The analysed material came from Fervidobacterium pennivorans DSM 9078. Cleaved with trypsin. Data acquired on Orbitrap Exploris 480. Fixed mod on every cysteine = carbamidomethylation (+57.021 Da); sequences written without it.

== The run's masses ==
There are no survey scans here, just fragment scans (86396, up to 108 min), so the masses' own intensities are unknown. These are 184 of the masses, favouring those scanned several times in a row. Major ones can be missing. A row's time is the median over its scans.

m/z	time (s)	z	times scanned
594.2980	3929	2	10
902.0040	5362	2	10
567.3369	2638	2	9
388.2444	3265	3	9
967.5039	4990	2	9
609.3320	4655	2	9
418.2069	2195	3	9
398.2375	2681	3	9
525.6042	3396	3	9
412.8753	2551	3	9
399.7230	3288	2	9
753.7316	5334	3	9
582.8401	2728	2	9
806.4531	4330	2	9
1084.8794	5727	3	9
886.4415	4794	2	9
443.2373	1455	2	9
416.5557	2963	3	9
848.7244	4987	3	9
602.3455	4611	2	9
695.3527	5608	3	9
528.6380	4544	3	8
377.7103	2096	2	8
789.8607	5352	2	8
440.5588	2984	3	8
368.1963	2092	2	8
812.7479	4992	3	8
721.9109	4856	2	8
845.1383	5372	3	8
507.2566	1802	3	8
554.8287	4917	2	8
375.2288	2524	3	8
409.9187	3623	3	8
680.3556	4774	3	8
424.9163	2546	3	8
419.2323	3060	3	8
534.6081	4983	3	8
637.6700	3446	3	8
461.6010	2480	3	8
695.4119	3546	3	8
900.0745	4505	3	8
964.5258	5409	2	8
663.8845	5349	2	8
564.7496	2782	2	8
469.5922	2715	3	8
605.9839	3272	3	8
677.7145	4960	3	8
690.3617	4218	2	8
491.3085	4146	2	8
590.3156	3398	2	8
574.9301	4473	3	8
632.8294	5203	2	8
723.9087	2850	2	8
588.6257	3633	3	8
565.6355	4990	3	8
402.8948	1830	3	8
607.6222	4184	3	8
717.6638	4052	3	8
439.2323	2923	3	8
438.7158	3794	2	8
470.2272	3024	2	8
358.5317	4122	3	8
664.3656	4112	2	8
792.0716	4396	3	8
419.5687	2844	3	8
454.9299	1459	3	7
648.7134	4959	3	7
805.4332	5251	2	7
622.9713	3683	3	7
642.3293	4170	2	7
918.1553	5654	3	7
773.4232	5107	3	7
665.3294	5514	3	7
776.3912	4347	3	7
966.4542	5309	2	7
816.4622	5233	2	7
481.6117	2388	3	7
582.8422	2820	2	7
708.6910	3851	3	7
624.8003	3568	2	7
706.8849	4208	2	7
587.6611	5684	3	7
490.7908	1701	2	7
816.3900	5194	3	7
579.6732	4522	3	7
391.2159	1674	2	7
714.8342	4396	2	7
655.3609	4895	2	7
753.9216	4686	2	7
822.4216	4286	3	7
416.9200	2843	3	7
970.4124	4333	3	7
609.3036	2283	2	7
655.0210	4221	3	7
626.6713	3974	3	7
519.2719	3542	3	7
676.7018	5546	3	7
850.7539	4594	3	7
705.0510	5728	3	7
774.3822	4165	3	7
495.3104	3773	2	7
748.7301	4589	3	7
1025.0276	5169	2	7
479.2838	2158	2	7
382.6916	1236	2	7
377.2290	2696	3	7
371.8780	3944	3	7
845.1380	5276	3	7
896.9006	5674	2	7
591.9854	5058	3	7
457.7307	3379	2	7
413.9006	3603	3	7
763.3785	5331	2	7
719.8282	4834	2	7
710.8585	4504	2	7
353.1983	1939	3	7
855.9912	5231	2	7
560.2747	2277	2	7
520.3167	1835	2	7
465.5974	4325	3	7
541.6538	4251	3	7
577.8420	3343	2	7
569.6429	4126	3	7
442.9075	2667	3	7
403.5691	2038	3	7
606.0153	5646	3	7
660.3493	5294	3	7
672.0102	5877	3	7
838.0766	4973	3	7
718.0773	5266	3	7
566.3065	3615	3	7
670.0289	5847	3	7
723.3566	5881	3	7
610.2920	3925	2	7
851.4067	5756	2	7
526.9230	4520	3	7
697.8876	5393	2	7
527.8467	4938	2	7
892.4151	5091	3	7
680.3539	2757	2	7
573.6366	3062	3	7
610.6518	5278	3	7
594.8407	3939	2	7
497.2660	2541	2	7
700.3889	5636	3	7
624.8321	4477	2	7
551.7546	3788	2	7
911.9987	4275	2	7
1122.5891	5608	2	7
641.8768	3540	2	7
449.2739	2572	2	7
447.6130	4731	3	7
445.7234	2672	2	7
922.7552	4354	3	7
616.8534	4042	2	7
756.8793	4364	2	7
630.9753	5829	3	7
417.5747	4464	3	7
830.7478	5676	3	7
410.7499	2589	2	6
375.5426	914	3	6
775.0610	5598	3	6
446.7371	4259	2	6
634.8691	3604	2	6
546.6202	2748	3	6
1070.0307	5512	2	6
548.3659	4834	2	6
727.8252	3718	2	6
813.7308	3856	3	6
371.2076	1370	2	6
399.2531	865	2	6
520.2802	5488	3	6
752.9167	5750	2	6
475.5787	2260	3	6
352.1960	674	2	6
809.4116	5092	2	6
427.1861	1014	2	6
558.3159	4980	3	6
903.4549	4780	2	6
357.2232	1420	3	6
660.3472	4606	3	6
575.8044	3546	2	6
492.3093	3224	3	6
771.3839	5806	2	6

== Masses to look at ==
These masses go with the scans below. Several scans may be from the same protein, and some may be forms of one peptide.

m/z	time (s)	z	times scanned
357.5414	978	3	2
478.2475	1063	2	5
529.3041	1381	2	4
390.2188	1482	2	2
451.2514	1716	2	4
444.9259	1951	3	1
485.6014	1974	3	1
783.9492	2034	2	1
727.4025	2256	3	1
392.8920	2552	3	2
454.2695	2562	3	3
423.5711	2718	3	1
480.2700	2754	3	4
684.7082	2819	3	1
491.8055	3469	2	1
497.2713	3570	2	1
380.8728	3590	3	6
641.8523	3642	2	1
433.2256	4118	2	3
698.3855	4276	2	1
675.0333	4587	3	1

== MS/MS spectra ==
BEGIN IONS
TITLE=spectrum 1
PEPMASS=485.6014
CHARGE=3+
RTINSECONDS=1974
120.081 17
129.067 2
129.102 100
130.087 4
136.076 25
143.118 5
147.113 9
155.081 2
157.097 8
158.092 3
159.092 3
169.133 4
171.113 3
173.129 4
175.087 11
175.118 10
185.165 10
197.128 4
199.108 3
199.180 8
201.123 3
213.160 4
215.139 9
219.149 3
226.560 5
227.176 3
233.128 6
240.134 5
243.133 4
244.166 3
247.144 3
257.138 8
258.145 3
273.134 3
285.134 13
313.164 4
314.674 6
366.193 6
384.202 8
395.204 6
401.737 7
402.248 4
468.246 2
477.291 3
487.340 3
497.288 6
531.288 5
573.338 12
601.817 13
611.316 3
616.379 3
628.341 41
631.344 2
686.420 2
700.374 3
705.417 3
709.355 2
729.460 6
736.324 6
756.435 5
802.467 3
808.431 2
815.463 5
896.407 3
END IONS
First choice: HFVLW[+15.9949]KPEQVR, fairly confident
From: Zn-dependent protease-like protein (Ferpe_1909, H9UEL5)
Marked peaks: 120.081 immonium F, 158.092 y(1)-NH3, 159.092 immonium W, 175.118 y(1), 257.138 a(2), 285.134 b(2), 314.674 y(5)^2, 366.193 b(3)-H2O, 384.202 b(3), 402.248 y(3), 497.288 b(4), 531.288 y(4), 611.316 y(5)-NH3, 628.341 y(5), 756.435 y(6)

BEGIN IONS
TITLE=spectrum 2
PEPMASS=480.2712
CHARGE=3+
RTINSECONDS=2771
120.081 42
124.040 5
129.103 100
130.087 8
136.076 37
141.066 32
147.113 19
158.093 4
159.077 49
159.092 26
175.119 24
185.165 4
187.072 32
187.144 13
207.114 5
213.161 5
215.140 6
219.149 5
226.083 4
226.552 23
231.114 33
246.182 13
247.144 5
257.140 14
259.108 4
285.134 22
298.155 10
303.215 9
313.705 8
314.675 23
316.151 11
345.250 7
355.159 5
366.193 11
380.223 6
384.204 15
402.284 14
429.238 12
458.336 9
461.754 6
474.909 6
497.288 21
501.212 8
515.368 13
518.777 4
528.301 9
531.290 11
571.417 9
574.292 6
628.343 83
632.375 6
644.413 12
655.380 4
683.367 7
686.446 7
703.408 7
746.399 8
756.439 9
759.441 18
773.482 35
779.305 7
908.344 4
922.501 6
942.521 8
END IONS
Relative to scan 1, the neutral mass is about 15.99 Da lighter. Recurring here: scan 1's b(2), b(3), b(4), y(1), y(4), y(5), y(5)^2 and y(6).
First choice: HFVLWKPEQVR, confident
From: Zn-dependent protease-like protein (Ferpe_1909, H9UEL5)
Marked peaks: 120.081 immonium F, 158.093 y(1)-NH3, 159.092 immonium W, 175.119 y(1), 257.140 a(2), 285.134 b(2), 314.675 y(5)^2, 355.159 internal-PEQ, 366.193 b(3)-H2O, 384.204 b(3), 497.288 b(4), 528.301 y(8)^2, 531.290 y(4), 628.343 y(5), 683.367 b(5), 756.439 y(6), 942.521 y(7)
Apparently also in the isolation window: QFENYDELVKR (3+, m/z 480.91): 303.215 y(2), 402.284 y(3), 515.368 y(4), 644.413 y(5), 759.441 y(6), 922.501 y(7)

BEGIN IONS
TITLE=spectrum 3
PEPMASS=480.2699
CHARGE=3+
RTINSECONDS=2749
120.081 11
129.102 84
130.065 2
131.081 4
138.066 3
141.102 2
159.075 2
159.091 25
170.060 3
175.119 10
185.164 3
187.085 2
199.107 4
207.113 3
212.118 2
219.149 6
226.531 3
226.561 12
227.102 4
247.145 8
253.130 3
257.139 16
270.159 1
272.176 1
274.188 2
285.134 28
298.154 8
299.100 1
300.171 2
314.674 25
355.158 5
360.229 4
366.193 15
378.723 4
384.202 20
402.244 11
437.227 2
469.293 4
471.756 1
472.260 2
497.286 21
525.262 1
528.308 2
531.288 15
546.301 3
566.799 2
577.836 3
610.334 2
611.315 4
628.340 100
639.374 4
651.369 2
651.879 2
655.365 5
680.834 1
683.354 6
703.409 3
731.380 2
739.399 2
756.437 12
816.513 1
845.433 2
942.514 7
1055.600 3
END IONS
Same precursor as scan 2 and at about the same time. Recurring here: that scan's b(4), y(1), y(4), y(5), y(5)^2, y(6), y(7) and y(8)^2.
First choice: HFVLWKPEQVR, confident
From: Zn-dependent protease-like protein (Ferpe_1909, H9UEL5)
Marked peaks: 120.081 immonium F, 159.091 immonium W, 175.119 y(1), 199.107 internal-PE-CO, 219.149 internal-FV-CO, 227.102 internal-PE, 247.145 internal-FV, 257.139 a(2), 272.176 internal-LW-CO, 274.188 y(2), 285.134 b(2), 300.171 internal-LW, 314.674 y(5)^2, 355.158 internal-PEQ, 360.229 internal-FVL, 366.193 b(3)-H2O, 378.723 y(6)^2, 384.202 b(3), 402.244 y(3), 469.293 a(4), 471.756 y(7)^2, 497.286 b(4), 528.308 y(8)^2, 531.288 y(4), 577.836 y(9)^2, 610.334 y(5)-H2O, 611.315 y(5)-NH3, 628.340 y(5), 651.369 y(10)^2, 756.437 y(6), 942.514 y(7), 1055.600 y(8)

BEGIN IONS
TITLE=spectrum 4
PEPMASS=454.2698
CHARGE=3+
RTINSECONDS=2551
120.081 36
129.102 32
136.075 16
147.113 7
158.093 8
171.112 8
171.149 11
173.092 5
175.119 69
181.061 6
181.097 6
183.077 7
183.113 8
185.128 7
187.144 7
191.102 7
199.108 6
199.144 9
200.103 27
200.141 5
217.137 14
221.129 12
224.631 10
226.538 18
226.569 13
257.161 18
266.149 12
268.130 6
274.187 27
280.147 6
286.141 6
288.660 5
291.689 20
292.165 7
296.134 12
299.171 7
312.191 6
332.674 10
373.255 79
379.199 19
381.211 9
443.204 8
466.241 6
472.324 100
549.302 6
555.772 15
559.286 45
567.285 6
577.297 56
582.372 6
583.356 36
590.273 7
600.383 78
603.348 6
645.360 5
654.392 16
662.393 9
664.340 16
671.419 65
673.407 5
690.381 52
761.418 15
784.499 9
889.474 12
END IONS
First choice: KYSPTIAQVVVR, confident
From: Zn-dependent protease-like protein (Ferpe_1909, H9UEL5)
Marked peaks: 136.075 immonium Y, 158.093 y(1)-NH3, 171.112 internal-PT-CO, 171.149 internal-VV-CO, 175.119 y(1), 181.097 b(3)-H2O^2, 185.128 internal-IA, 199.108 internal-PT, 199.144 internal-VV, 200.103 internal-AQ, 257.161 y(2)-NH3, 268.130 internal-SPT-H2O, 274.187 y(2), 280.147 b(5)-H2O^2, 286.141 internal-SPT, 292.165 b(2), 299.171 internal-AQV, 312.191 internal-PTI, 373.255 y(3), 379.199 b(3), 381.211 b(7)^2, 472.324 y(4), 549.302 a(5), 559.286 b(5)-H2O, 577.297 b(5), 583.356 y(5)-NH3, 600.383 y(5), 654.392 y(6)-NH3, 671.419 y(6), 690.381 b(6), 761.418 b(7), 784.499 y(7), 889.474 b(8)

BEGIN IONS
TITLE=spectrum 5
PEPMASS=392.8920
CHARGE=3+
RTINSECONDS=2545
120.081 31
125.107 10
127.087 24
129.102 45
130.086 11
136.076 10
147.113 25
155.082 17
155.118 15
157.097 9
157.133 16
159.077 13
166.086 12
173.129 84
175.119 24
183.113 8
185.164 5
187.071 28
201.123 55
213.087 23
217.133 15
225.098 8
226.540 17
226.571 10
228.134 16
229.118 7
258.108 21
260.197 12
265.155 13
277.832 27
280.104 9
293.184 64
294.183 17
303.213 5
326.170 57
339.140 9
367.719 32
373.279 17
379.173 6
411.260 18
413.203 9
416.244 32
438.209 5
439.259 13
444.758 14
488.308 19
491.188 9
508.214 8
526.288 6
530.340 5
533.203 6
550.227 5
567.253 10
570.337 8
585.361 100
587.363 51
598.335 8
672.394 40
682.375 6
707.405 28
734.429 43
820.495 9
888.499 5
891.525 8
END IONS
First choice: VGEALGEVKFK, fairly confident
From: Zn-dependent protease-like protein (Ferpe_1909, H9UEL5)
Marked peaks: 120.081 immonium F, 129.102 a(2), 130.086 y(1)-NH3, 147.113 y(1), 157.097 b(2), 294.183 y(2), 707.405 y(6), 820.495 y(7), 891.525 y(8)
Apparently also in the isolation window: LSPDLIK (2+, m/z 393.24): 201.123 b(2), 260.197 y(2), 373.279 y(3), 413.203 b(4), 488.308 y(4), 526.288 b(5), 585.361 y(5), 672.394 y(6)

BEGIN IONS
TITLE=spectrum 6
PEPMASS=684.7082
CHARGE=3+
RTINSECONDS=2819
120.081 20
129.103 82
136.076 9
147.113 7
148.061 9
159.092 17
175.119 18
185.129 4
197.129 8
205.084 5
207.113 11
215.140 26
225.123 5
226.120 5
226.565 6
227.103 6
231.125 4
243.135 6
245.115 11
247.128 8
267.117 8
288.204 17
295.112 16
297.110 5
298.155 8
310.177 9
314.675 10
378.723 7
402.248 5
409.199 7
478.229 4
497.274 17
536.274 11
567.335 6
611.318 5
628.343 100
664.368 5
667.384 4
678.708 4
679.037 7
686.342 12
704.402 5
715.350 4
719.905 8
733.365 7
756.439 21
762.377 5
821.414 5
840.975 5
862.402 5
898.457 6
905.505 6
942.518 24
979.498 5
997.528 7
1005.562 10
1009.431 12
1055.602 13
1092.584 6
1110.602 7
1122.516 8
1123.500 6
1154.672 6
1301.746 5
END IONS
Relative to scan 2, the neutral mass is about 613.31 Da heavier. Recurring here: scan 2's y(1), y(5), y(5)^2, y(6) and y(7). Shifted by that mass: scan 2's b(4) to 1110.602 (b(9) here).
First choice: ELENKHFVLWKPEQVR, confident
From: Zn-dependent protease-like protein (Ferpe_1909, H9UEL5)
Marked peaks: 120.081 immonium F, 159.092 immonium W, 175.119 y(1), 215.140 a(2), 225.123 b(2)-H2O, 227.103 internal-PE, 243.135 b(2), 314.675 y(5)^2, 378.723 y(6)^2, 402.248 y(3), 611.318 y(5)-NH3, 628.343 y(5), 678.708 parent-H2O^3, 679.037 parent-NH3^3, 719.905 y(11)^2, 733.365 b(6)-H2O, 756.439 y(6), 840.975 y(13)^2, 905.505 y(14)^2, 942.518 y(7), 979.498 b(8)-H2O, 1055.602 y(8), 1092.584 b(9)-H2O, 1110.602 b(9), 1154.672 y(9), 1301.746 y(10)

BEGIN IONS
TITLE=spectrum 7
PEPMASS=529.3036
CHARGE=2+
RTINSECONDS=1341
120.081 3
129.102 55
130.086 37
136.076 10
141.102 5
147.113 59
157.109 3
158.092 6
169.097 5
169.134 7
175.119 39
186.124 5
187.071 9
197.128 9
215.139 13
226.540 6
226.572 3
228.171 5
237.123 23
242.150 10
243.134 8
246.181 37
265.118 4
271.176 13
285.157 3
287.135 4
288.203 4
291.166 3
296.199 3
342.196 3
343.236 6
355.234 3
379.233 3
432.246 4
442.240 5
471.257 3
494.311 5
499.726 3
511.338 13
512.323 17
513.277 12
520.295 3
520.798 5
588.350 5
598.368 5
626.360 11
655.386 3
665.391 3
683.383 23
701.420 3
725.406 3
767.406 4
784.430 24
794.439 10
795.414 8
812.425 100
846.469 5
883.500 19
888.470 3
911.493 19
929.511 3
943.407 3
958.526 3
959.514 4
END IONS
First choice: RVGEALGEVK, confident
From: Zn-dependent protease-like protein (Ferpe_1909, H9UEL5)
Marked peaks: 129.102 y(1)-H2O, 130.086 y(1)-NH3, 147.113 y(1), 187.071 internal-GE, 228.171 y(2)-H2O, 242.150 internal-ALG, 246.181 y(2), 342.196 b(7)^2, 432.246 y(4), 442.240 b(4), 513.277 b(5), 520.295 parent-H2O^2, 598.368 a(6), 626.360 b(6), 655.386 a(7), 683.383 b(7), 784.430 a(8), 812.425 b(8), 883.500 a(9), 911.493 b(9)

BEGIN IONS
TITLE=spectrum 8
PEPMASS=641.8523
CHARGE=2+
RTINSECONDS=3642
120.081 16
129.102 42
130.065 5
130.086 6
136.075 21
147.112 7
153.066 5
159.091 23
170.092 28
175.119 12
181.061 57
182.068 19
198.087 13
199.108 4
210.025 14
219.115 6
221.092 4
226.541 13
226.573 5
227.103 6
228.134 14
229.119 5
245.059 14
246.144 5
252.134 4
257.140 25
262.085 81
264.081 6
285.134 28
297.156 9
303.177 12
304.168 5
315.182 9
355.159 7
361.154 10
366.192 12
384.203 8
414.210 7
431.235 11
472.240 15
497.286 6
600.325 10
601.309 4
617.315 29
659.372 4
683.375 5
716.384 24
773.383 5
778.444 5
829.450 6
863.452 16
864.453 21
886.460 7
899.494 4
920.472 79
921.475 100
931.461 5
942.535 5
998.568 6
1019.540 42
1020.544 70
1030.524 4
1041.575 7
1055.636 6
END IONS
Relative to scan 3, the neutral mass is about 156.10 Da lighter. The peaks in common include scan 3's b(2), b(3) and b(4). Moved by the same mass: that scan's y(3) to 246.144 (y(2) here), y(5) to 472.240 (y(4) here), y(8) to 899.494 (y(7) here).
First choice: HFVLWKPEQV, confident
From: Zn-dependent protease-like protein (Ferpe_1909, H9UEL5)
Marked peaks: 120.081 immonium F, 159.091 immonium W, 228.134 y(2)-H2O, 229.119 y(2)-NH3, 246.144 y(2), 257.140 a(2), 285.134 b(2), 355.159 internal-PEQ, 366.192 b(3)-H2O, 384.203 b(3), 472.240 y(4), 497.286 b(4), 899.494 y(7), 998.568 y(8), 1019.540 b(8)-H2O

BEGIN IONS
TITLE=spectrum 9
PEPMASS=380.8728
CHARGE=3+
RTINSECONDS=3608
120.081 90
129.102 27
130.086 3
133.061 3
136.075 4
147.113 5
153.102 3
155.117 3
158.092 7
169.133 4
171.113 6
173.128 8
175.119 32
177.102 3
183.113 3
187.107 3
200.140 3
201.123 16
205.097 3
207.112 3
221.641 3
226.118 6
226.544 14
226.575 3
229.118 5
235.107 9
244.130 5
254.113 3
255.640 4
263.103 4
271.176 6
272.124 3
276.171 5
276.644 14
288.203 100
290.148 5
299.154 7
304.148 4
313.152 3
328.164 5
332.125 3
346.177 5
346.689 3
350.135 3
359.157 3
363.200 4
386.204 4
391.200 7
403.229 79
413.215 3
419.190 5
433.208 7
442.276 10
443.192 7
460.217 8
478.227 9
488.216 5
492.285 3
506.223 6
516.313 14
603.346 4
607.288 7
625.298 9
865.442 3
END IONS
First choice: FKDFSIDLR, confident
From: Zn-dependent protease-like protein (Ferpe_1909, H9UEL5)
Marked peaks: 120.081 immonium F, 158.092 y(1)-NH3, 173.128 internal-SI-CO, 175.119 y(1), 183.113 internal-SI-H2O, 201.123 internal-SI, 207.112 internal-FS-CO, 229.118 internal-ID, 235.107 internal-FS, 244.130 internal-KD, 263.103 internal-DF, 271.176 y(2)-NH3, 276.171 b(2), 288.203 y(2), 304.148 b(5)-H2O^2, 313.152 b(5)^2, 332.125 internal-DFS-H2O, 350.135 internal-DFS, 363.200 a(3), 386.204 y(3)-NH3, 391.200 b(3), 403.229 y(3), 478.227 internal-KDFS, 516.313 y(4), 603.346 y(5), 607.288 b(5)-H2O, 625.298 b(5), 865.442 y(7)

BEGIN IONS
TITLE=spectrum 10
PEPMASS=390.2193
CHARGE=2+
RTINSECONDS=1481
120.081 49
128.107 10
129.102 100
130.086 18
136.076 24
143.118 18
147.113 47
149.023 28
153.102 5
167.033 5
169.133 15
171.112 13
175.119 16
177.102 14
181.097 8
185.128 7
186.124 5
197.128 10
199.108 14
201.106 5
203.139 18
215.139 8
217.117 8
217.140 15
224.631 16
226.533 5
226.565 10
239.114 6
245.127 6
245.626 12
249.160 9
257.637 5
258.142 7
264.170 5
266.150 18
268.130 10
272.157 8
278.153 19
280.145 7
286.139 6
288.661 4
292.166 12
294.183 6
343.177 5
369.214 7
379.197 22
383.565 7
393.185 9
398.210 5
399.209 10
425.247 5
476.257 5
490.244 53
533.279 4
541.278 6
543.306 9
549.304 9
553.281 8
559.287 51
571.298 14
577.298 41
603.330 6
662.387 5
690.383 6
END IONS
Compared with scan 4, this peptide measures about 581.36 Da lighter. Recurring here: scan 4's b(2), b(3), b(5) and b(6). Shifted by that mass: scan 4's y(7) to 203.139 (y(2) here).
First choice: KYSPTIA, confident
From: Zn-dependent protease-like protein (Ferpe_1909, H9UEL5)
Marked peaks: 136.076 immonium Y, 185.128 y(2)-H2O, 203.139 y(2), 264.170 a(2), 268.130 internal-SPT-H2O, 280.145 b(5)-H2O^2, 286.139 internal-SPT, 292.166 b(2), 379.197 b(3), 549.304 a(5), 559.287 b(5)-H2O, 577.298 b(5), 662.387 a(6), 690.383 b(6)

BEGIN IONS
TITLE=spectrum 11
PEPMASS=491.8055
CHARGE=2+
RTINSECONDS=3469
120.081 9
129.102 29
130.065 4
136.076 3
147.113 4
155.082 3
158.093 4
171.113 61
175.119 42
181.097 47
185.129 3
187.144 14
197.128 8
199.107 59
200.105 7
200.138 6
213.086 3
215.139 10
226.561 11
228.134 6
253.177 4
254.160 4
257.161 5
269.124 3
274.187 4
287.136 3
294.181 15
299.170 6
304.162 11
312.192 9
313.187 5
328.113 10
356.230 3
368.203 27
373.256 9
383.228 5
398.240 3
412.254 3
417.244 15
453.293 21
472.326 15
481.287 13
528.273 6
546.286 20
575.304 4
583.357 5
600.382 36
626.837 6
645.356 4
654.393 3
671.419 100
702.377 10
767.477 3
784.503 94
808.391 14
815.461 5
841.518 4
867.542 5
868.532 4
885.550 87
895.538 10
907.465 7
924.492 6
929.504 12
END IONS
Relative to scan 4, this peptide measures about 378.19 Da lighter. The peaks in common include that scan's y(1), y(2), y(3), y(4), y(5), y(6) and y(7). Moved by the same mass: that scan's b(5) to 199.107 (b(2) here), b(6) to 312.192 (b(3) here), b(7) to 383.228 (b(4) here).
First choice: PTIAQVVVR, confident
From: Zn-dependent protease-like protein (Ferpe_1909, H9UEL5)
Marked peaks: 158.093 y(1)-NH3, 171.113 a(2), 175.119 y(1), 181.097 b(2)-H2O, 185.129 internal-IA, 187.144 internal-TI-CO, 197.128 internal-TI-H2O, 199.107 b(2), 200.105 internal-AQ, 200.138 internal-QV-CO, 215.139 internal-TI, 228.134 internal-QV, 257.161 y(2)-NH3, 274.187 y(2), 294.181 b(3)-H2O, 299.170 internal-AQV, 312.192 b(3), 313.187 internal-IAQ, 356.230 y(3)-NH3, 373.256 y(3), 383.228 b(4), 398.240 internal-AQVV, 412.254 internal-IAQV, 472.326 y(4), 583.357 y(5)-NH3, 600.382 y(5), 654.393 y(6)-NH3, 671.419 y(6), 767.477 y(7)-NH3, 784.503 y(7), 867.542 y(8)-H2O, 868.532 y(8)-NH3, 885.550 y(8)

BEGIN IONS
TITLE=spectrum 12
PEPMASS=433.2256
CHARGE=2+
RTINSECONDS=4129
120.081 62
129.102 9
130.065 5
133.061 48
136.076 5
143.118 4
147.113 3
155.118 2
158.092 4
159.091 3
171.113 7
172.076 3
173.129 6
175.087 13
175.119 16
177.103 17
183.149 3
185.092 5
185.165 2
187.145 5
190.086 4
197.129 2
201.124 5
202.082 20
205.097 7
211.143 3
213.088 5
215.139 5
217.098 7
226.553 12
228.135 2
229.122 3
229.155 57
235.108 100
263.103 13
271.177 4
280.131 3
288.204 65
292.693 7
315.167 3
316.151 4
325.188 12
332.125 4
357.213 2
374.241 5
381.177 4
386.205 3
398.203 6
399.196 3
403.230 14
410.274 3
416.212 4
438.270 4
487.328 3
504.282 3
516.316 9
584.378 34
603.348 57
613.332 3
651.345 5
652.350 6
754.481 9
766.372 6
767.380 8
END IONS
First choice: DFSIDIR, tentative; DFSIDLR, tentative
From: Zn-dependent protease-like protein (Ferpe_1909, H9UEL5)
Marked peaks, assuming the first: 120.081 immonium F, 158.092 y(1)-NH3, 173.129 internal-SI-CO, 175.119 y(1), 201.124 internal-SI, 235.108 a(2), 263.103 b(2), 271.177 y(2)-NH3, 288.204 y(2), 316.151 internal-SID, 332.125 b(3)-H2O, 386.205 y(3)-NH3, 403.230 y(3), 516.316 y(4), 603.348 y(5)

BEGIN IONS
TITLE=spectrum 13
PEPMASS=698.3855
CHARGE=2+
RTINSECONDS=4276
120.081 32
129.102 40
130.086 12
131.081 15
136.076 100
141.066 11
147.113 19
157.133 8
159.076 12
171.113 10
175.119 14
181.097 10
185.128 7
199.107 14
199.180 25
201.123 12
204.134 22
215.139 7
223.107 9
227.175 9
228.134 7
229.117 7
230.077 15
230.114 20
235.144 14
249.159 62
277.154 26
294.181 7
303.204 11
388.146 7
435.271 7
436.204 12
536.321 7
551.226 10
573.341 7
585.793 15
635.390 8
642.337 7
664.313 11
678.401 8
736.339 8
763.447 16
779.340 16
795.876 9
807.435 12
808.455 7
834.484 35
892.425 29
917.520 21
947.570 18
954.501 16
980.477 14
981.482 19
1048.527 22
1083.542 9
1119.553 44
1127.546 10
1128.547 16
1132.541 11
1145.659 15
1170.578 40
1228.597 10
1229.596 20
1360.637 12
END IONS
First choice: YSPTIAQVVVRY, fairly confident
From: Zn-dependent protease-like protein (Ferpe_1909, H9UEL5)
Marked peaks: 136.076 immonium Y, 223.107 a(2), 536.321 y(4), 573.341 y(10)^2, 635.390 y(5), 763.447 y(6), 834.484 y(7), 947.570 y(8), 1145.659 y(10)

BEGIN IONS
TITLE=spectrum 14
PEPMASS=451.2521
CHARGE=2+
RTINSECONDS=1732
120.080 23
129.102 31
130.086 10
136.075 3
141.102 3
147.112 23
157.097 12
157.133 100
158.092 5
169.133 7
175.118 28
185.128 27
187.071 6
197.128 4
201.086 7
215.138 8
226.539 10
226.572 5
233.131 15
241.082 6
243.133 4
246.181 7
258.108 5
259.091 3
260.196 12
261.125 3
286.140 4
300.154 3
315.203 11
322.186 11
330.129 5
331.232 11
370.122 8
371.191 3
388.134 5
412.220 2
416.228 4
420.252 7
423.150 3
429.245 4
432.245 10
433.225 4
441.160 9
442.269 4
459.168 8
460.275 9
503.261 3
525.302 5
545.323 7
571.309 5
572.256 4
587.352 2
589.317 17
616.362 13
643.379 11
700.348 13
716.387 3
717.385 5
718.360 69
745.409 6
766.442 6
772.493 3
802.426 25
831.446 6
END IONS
Against scan 7, the neutral mass is about 156.10 Da lighter. Shared peaks include scan 7's y(1), y(2) and y(4). Moved by the same mass: that scan's b(4) to 286.140 (b(3) here).
First choice: VGEALGEVK, confident
From: Zn-dependent protease-like protein (Ferpe_1909, H9UEL5)
Marked peaks: 129.102 a(2), 130.086 y(1)-NH3, 147.112 y(1), 157.097 b(2), 246.181 y(2), 258.108 internal-GEA, 286.140 b(3), 300.154 internal-LGE, 371.191 internal-GEAL, 432.245 y(4), 545.323 y(5), 616.362 y(6), 745.409 y(7), 802.426 y(8)

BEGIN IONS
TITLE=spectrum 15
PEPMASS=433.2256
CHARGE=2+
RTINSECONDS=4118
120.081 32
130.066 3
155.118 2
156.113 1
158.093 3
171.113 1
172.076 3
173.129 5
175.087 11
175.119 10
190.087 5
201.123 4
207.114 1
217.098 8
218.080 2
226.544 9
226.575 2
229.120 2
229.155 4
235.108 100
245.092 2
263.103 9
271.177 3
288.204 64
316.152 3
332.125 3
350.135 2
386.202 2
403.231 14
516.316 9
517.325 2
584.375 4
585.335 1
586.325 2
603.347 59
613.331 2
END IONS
First choice: DFSIDIR, tentative; DFSIDLR, tentative
From: Zn-dependent protease-like protein (Ferpe_1909, H9UEL5)
Marked peaks, assuming the first: 120.081 immonium F, 158.093 y(1)-NH3, 173.129 internal-SI-CO, 175.119 y(1), 201.123 internal-SI, 229.120 internal-ID, 235.108 a(2), 245.092 b(2)-H2O, 263.103 b(2), 271.177 y(2)-NH3, 288.204 y(2), 316.152 internal-SID, 332.125 b(3)-H2O, 350.135 b(3), 386.202 y(3)-NH3, 403.231 y(3), 516.316 y(4), 585.335 y(5)-H2O, 586.325 y(5)-NH3, 603.347 y(5)

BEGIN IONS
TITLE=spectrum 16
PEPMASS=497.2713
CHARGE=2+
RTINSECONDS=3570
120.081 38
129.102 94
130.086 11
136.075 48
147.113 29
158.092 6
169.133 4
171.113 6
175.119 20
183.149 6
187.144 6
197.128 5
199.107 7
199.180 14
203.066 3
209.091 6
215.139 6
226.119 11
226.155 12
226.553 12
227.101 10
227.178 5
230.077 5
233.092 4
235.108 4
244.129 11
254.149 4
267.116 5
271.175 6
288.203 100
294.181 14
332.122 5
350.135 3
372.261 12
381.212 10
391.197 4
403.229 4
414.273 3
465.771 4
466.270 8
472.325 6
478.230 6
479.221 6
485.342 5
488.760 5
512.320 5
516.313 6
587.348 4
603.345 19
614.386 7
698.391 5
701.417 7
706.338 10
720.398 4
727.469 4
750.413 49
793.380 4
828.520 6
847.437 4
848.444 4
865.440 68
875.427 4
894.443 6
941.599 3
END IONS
Compared with scan 9, the neutral mass is about 147.07 Da lighter. Recurring here: scan 9's y(1), y(2), y(3), y(4), y(5) and y(7). Moved by the same mass: scan 9's b(3) to 244.129 (b(2) here), b(5) to 478.230 (b(4) here).
First choice: KDFSIDLR, leaning; KDFSIDIR, doubtful
From: Zn-dependent protease-like protein (Ferpe_1909, H9UEL5)
Marked peaks, assuming the first: 120.081 immonium F, 158.092 y(1)-NH3, 175.119 y(1), 226.119 b(2)-H2O, 227.101 b(2)-NH3, 235.108 internal-FS, 244.129 b(2), 271.175 y(2)-NH3, 288.203 y(2), 332.122 internal-DFS-H2O, 350.135 internal-DFS, 391.197 b(3), 403.229 y(3), 478.230 b(4), 488.760 parent-NH3^2, 516.313 y(4), 603.345 y(5), 706.338 b(6), 750.413 y(6), 847.437 y(7)-H2O, 848.444 y(7)-H2O isotope, 865.440 y(7)

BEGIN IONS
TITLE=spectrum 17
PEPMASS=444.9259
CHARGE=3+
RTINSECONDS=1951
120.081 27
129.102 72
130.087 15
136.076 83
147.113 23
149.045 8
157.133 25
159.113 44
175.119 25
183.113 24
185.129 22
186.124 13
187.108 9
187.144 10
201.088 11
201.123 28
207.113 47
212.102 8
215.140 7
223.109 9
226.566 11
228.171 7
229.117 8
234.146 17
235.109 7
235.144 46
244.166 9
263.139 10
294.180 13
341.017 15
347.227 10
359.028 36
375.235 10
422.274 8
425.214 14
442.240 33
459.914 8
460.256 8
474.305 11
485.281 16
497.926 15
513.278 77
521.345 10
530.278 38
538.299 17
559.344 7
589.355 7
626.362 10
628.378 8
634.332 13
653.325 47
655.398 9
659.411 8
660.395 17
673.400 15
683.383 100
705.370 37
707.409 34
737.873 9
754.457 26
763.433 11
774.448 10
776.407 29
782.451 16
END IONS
Compared with scan 5, this peptide measures about 156.10 Da heavier. Shared peaks include scan 5's y(1), y(2) and y(6).
First choice: RVGEALGEVKFK, confident
From: Zn-dependent protease-like protein (Ferpe_1909, H9UEL5)
Marked peaks: 120.081 b(2)-NH3^2, 129.102 y(1)-H2O, 130.087 y(1)-NH3, 147.113 y(1), 294.180 y(2), 422.274 y(3), 425.214 b(4)-NH3, 442.240 b(4), 485.281 a(5), 513.278 b(5), 521.345 y(4), 626.362 b(6), 683.383 b(7), 707.409 y(6)

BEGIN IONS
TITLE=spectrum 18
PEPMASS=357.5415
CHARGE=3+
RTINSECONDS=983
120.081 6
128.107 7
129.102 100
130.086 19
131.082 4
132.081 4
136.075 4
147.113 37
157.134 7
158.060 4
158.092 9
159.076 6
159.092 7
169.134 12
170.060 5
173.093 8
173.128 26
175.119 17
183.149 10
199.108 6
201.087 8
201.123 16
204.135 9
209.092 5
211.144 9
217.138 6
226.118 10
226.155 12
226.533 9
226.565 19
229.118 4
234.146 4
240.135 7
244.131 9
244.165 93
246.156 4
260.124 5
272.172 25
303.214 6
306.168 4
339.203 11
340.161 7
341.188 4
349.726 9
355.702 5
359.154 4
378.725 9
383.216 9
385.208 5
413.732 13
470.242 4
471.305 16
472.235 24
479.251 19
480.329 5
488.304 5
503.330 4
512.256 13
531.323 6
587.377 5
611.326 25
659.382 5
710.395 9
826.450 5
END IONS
First choice: WKPEQVRK, tentative
From: Zn-dependent protease-like protein (Ferpe_1909, H9UEL5), if the peptide is right
Marked peaks: 129.102 y(1)-H2O, 130.086 y(1)-NH3, 147.113 y(1), 158.092 b(2)^2, 159.092 immonium W, 303.214 y(2), 378.725 y(6)^2, 659.382 y(5)

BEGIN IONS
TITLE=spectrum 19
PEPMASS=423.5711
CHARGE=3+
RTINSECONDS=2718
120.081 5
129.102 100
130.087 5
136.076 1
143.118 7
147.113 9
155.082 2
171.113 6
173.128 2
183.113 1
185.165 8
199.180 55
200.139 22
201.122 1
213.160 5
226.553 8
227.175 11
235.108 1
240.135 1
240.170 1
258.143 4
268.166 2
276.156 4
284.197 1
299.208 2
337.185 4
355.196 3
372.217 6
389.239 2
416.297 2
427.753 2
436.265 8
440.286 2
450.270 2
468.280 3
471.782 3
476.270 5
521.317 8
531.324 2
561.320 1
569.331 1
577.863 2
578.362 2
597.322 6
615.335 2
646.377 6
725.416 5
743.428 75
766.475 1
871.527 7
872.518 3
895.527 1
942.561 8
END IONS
First choice: FKDFSIDLRK, tentative
From: Zn-dependent protease-like protein (Ferpe_1909, H9UEL5), if the peptide is right
Marked peaks: 120.081 immonium F, 129.102 y(1)-H2O, 130.087 y(1)-NH3, 147.113 y(1), 200.139 y(3)-NH3^2, 416.297 y(3), 531.324 y(4), 561.320 y(9)^2
Apparently also in the isolation window: LIVAKPGISLEK (3+, m/z 423.27): 227.175 b(2), 276.156 y(2), 389.239 y(3), 476.270 y(4), 646.377 y(6), 743.428 y(7), 871.527 y(8), 942.561 y(9)

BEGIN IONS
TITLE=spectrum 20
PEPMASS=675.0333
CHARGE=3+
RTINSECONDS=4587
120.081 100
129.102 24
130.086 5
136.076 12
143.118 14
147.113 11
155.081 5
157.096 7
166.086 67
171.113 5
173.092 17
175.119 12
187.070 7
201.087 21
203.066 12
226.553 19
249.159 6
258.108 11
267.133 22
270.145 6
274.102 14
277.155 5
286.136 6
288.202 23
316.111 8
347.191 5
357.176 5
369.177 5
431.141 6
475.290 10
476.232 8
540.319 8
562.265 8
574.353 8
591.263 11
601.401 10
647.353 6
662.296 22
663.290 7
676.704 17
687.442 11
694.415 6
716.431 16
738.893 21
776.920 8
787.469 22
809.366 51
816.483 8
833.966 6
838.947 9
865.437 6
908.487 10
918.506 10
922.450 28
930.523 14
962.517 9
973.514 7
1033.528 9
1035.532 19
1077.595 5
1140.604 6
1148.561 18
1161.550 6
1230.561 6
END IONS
Compared with scan 9, this peptide measures about 882.48 Da heavier. Recurring here: scan 9's y(1), y(2) and y(7).
First choice: VGEALGEVKFKDFSIDLR, fairly confident
From: Zn-dependent protease-like protein (Ferpe_1909, H9UEL5)
Marked peaks: 120.081 immonium F, 129.102 a(2), 157.096 b(2), 175.119 y(1), 258.108 internal-GEA, 286.136 b(3), 288.202 y(2), 357.176 b(4), 833.966 y(14)^2, 865.437 y(7), 962.517 y(17)^2, 1140.604 y(9)
Apparently also in the isolation window: SDAFNEIVTNLK (2+, m/z 675.85): 147.113 y(1), 203.066 b(2), 274.102 b(3), 475.290 y(4), 574.353 y(5), 687.442 y(6), 816.483 y(7), 930.523 y(8), 1077.595 y(9)

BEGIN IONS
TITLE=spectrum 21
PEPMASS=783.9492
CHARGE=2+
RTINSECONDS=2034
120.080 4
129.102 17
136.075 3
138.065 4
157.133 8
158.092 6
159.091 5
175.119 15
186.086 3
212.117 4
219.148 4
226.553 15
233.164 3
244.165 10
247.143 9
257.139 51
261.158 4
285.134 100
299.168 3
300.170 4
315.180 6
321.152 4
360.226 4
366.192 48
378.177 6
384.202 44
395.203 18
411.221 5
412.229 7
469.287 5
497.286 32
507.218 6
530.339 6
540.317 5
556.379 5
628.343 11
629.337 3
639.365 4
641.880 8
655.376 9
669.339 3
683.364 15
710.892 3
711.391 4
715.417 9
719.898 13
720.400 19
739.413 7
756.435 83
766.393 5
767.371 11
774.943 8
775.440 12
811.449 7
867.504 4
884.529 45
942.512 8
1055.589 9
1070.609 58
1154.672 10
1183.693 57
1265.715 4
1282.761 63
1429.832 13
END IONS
Against scan 2, this peptide measures about 128.09 Da heavier. Recurring here: scan 2's b(2), b(3), b(4) and b(5). Moved by the same mass: that scan's y(5) to 756.435 (y(6) here), y(6) to 884.529 (y(7) here), y(7) to 1070.609 (y(8) here).
First choice: HFVLWKPEQVRK, confident
From: Zn-dependent protease-like protein (Ferpe_1909, H9UEL5)
Marked peaks: 120.080 immonium F, 129.102 y(1)-H2O, 159.091 immonium W, 219.148 internal-FV-CO, 247.143 internal-FV, 257.139 a(2), 285.134 b(2), 300.170 internal-LW, 315.180 internal-WK, 360.226 internal-FVL, 366.192 b(3)-H2O, 384.202 b(3), 497.286 b(4), 530.339 y(4), 641.880 y(10)^2, 683.364 b(5), 710.892 b(11)^2, 711.391 b(11)^2 isotope, 715.417 y(11)^2, 739.413 y(6)-NH3, 756.435 y(6), 774.943 parent-H2O^2, 775.440 parent-NH3^2, 867.504 y(7)-NH3, 884.529 y(7), 1070.609 y(8), 1183.693 y(9), 1282.761 y(10), 1429.832 y(11)

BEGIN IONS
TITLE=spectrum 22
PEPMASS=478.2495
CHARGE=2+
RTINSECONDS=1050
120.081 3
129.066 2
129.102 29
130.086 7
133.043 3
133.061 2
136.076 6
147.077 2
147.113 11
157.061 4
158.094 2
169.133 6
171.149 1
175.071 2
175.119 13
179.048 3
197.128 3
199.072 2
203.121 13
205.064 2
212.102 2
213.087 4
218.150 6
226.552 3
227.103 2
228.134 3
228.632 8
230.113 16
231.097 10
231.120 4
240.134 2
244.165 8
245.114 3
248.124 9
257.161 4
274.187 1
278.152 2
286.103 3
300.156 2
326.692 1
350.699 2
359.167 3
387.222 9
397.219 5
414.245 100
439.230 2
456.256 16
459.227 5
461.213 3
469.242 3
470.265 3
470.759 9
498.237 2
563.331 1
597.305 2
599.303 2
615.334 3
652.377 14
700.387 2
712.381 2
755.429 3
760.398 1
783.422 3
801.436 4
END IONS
First choice: ETKVGYMK, fairly confident
From: Zn-dependent protease-like protein (Ferpe_1909, H9UEL5)
Marked peaks: 129.102 y(1)-H2O, 130.086 y(1)-NH3, 136.076 immonium Y, 147.113 y(1), 213.087 b(2)-H2O, 231.097 b(2), 278.152 y(2), 469.242 parent-H2O^2, 498.237 y(4), 597.305 y(5)

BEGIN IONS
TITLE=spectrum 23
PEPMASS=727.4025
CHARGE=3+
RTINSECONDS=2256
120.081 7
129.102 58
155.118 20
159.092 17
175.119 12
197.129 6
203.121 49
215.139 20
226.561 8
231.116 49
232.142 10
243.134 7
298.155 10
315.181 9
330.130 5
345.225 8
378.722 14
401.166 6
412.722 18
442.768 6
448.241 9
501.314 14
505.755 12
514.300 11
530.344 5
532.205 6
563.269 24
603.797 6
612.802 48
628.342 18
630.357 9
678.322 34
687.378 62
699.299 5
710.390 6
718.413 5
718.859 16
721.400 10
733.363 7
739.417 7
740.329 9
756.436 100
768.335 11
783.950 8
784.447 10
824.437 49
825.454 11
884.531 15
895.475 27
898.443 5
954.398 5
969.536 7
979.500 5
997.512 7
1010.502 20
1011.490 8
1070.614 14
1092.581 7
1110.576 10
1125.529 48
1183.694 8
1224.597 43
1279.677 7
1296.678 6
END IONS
Against scan 6, the neutral mass is about 128.08 Da heavier. Recurring here: that scan's b(2). Moved by the same mass, divided by the ion's charge: that scan's y(3) to 530.344 (y(4) here), y(5) to 756.436 (y(6) here), y(5)^2 to 378.722 (y(6)^2 here), y(6) to 884.531 (y(7) here), y(6)^2 to 442.768 (y(7)^2 here).
First choice: ELENKHFVLWKPEQVRK, confident
From: Zn-dependent protease-like protein (Ferpe_1909, H9UEL5)
Marked peaks: 120.081 immonium F, 129.102 y(1)-H2O, 159.092 immonium W, 215.139 a(2), 243.134 b(2), 378.722 y(6)^2, 442.768 y(7)^2, 530.344 y(4), 721.400 parent-H2O^3, 733.363 b(6)-H2O, 739.417 y(6)-NH3, 756.436 y(6), 783.950 y(12)^2, 784.447 y(12)^2 isotope, 884.531 y(7), 898.443 b(7), 969.536 y(15)^2, 979.500 b(8)-H2O, 997.512 b(8), 1070.614 y(8), 1092.581 b(9)-H2O, 1183.694 y(9), 1296.678 b(10)

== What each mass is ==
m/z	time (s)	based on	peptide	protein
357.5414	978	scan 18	WKPEQVRK (uncertain)	Zn-dependent protease-like protein (H9UEL5), if the peptide is right
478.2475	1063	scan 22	ETKVGYMK	Zn-dependent protease-like protein (H9UEL5)
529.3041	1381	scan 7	RVGEALGEVK	Zn-dependent protease-like protein (H9UEL5)
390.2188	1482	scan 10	KYSPTIA	Zn-dependent protease-like protein (H9UEL5)
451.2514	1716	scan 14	VGEALGEVK	Zn-dependent protease-like protein (H9UEL5)
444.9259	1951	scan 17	RVGEALGEVKFK	Zn-dependent protease-like protein (H9UEL5)
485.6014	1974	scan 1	HFVLW[+15.9949]KPEQVR	Zn-dependent protease-like protein (H9UEL5)
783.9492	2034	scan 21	HFVLWKPEQVRK	Zn-dependent protease-like protein (H9UEL5)
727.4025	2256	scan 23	ELENKHFVLWKPEQVRK	Zn-dependent protease-like protein (H9UEL5)
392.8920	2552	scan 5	VGEALGEVKFK	Zn-dependent protease-like protein (H9UEL5)
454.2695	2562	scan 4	KYSPTIAQVVVR	Zn-dependent protease-like protein (H9UEL5)
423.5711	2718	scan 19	FKDFSIDLRK (only a guess)	Zn-dependent protease-like protein (H9UEL5), if the peptide is right
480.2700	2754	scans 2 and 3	HFVLWKPEQVR	Zn-dependent protease-like protein (H9UEL5)
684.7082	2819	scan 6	ELENKHFVLWKPEQVR	Zn-dependent protease-like protein (H9UEL5)
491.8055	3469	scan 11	PTIAQVVVR	Zn-dependent protease-like protein (H9UEL5)
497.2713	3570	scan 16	KDFSIDLR (I or L uncertain)	Zn-dependent protease-like protein (H9UEL5)
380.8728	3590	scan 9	FKDFSIDLR	Zn-dependent protease-like protein (H9UEL5)
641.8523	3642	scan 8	HFVLWKPEQV	Zn-dependent protease-like protein (H9UEL5)
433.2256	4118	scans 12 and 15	DFSIDIR (I or L uncertain)	Zn-dependent protease-like protein (H9UEL5)
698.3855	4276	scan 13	YSPTIAQVVVRY	Zn-dependent protease-like protein (H9UEL5)
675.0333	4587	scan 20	VGEALGEVKFKDFSIDLR	Zn-dependent protease-like protein (H9UEL5)

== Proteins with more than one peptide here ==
- Scans 1, 2, 3, 4, 5, 6, 7, 8, 9, 10, 11, 12, 13, 14, 15, 16, 17, 20, 21, 22 and 23: 18 peptides of Zn-dependent protease-like protein (Ferpe_1909, H9UEL5). These scans cover residues 84-102, 105-129 and 137-149 of its 465 residues. Scans 18 and 19 may belong here too.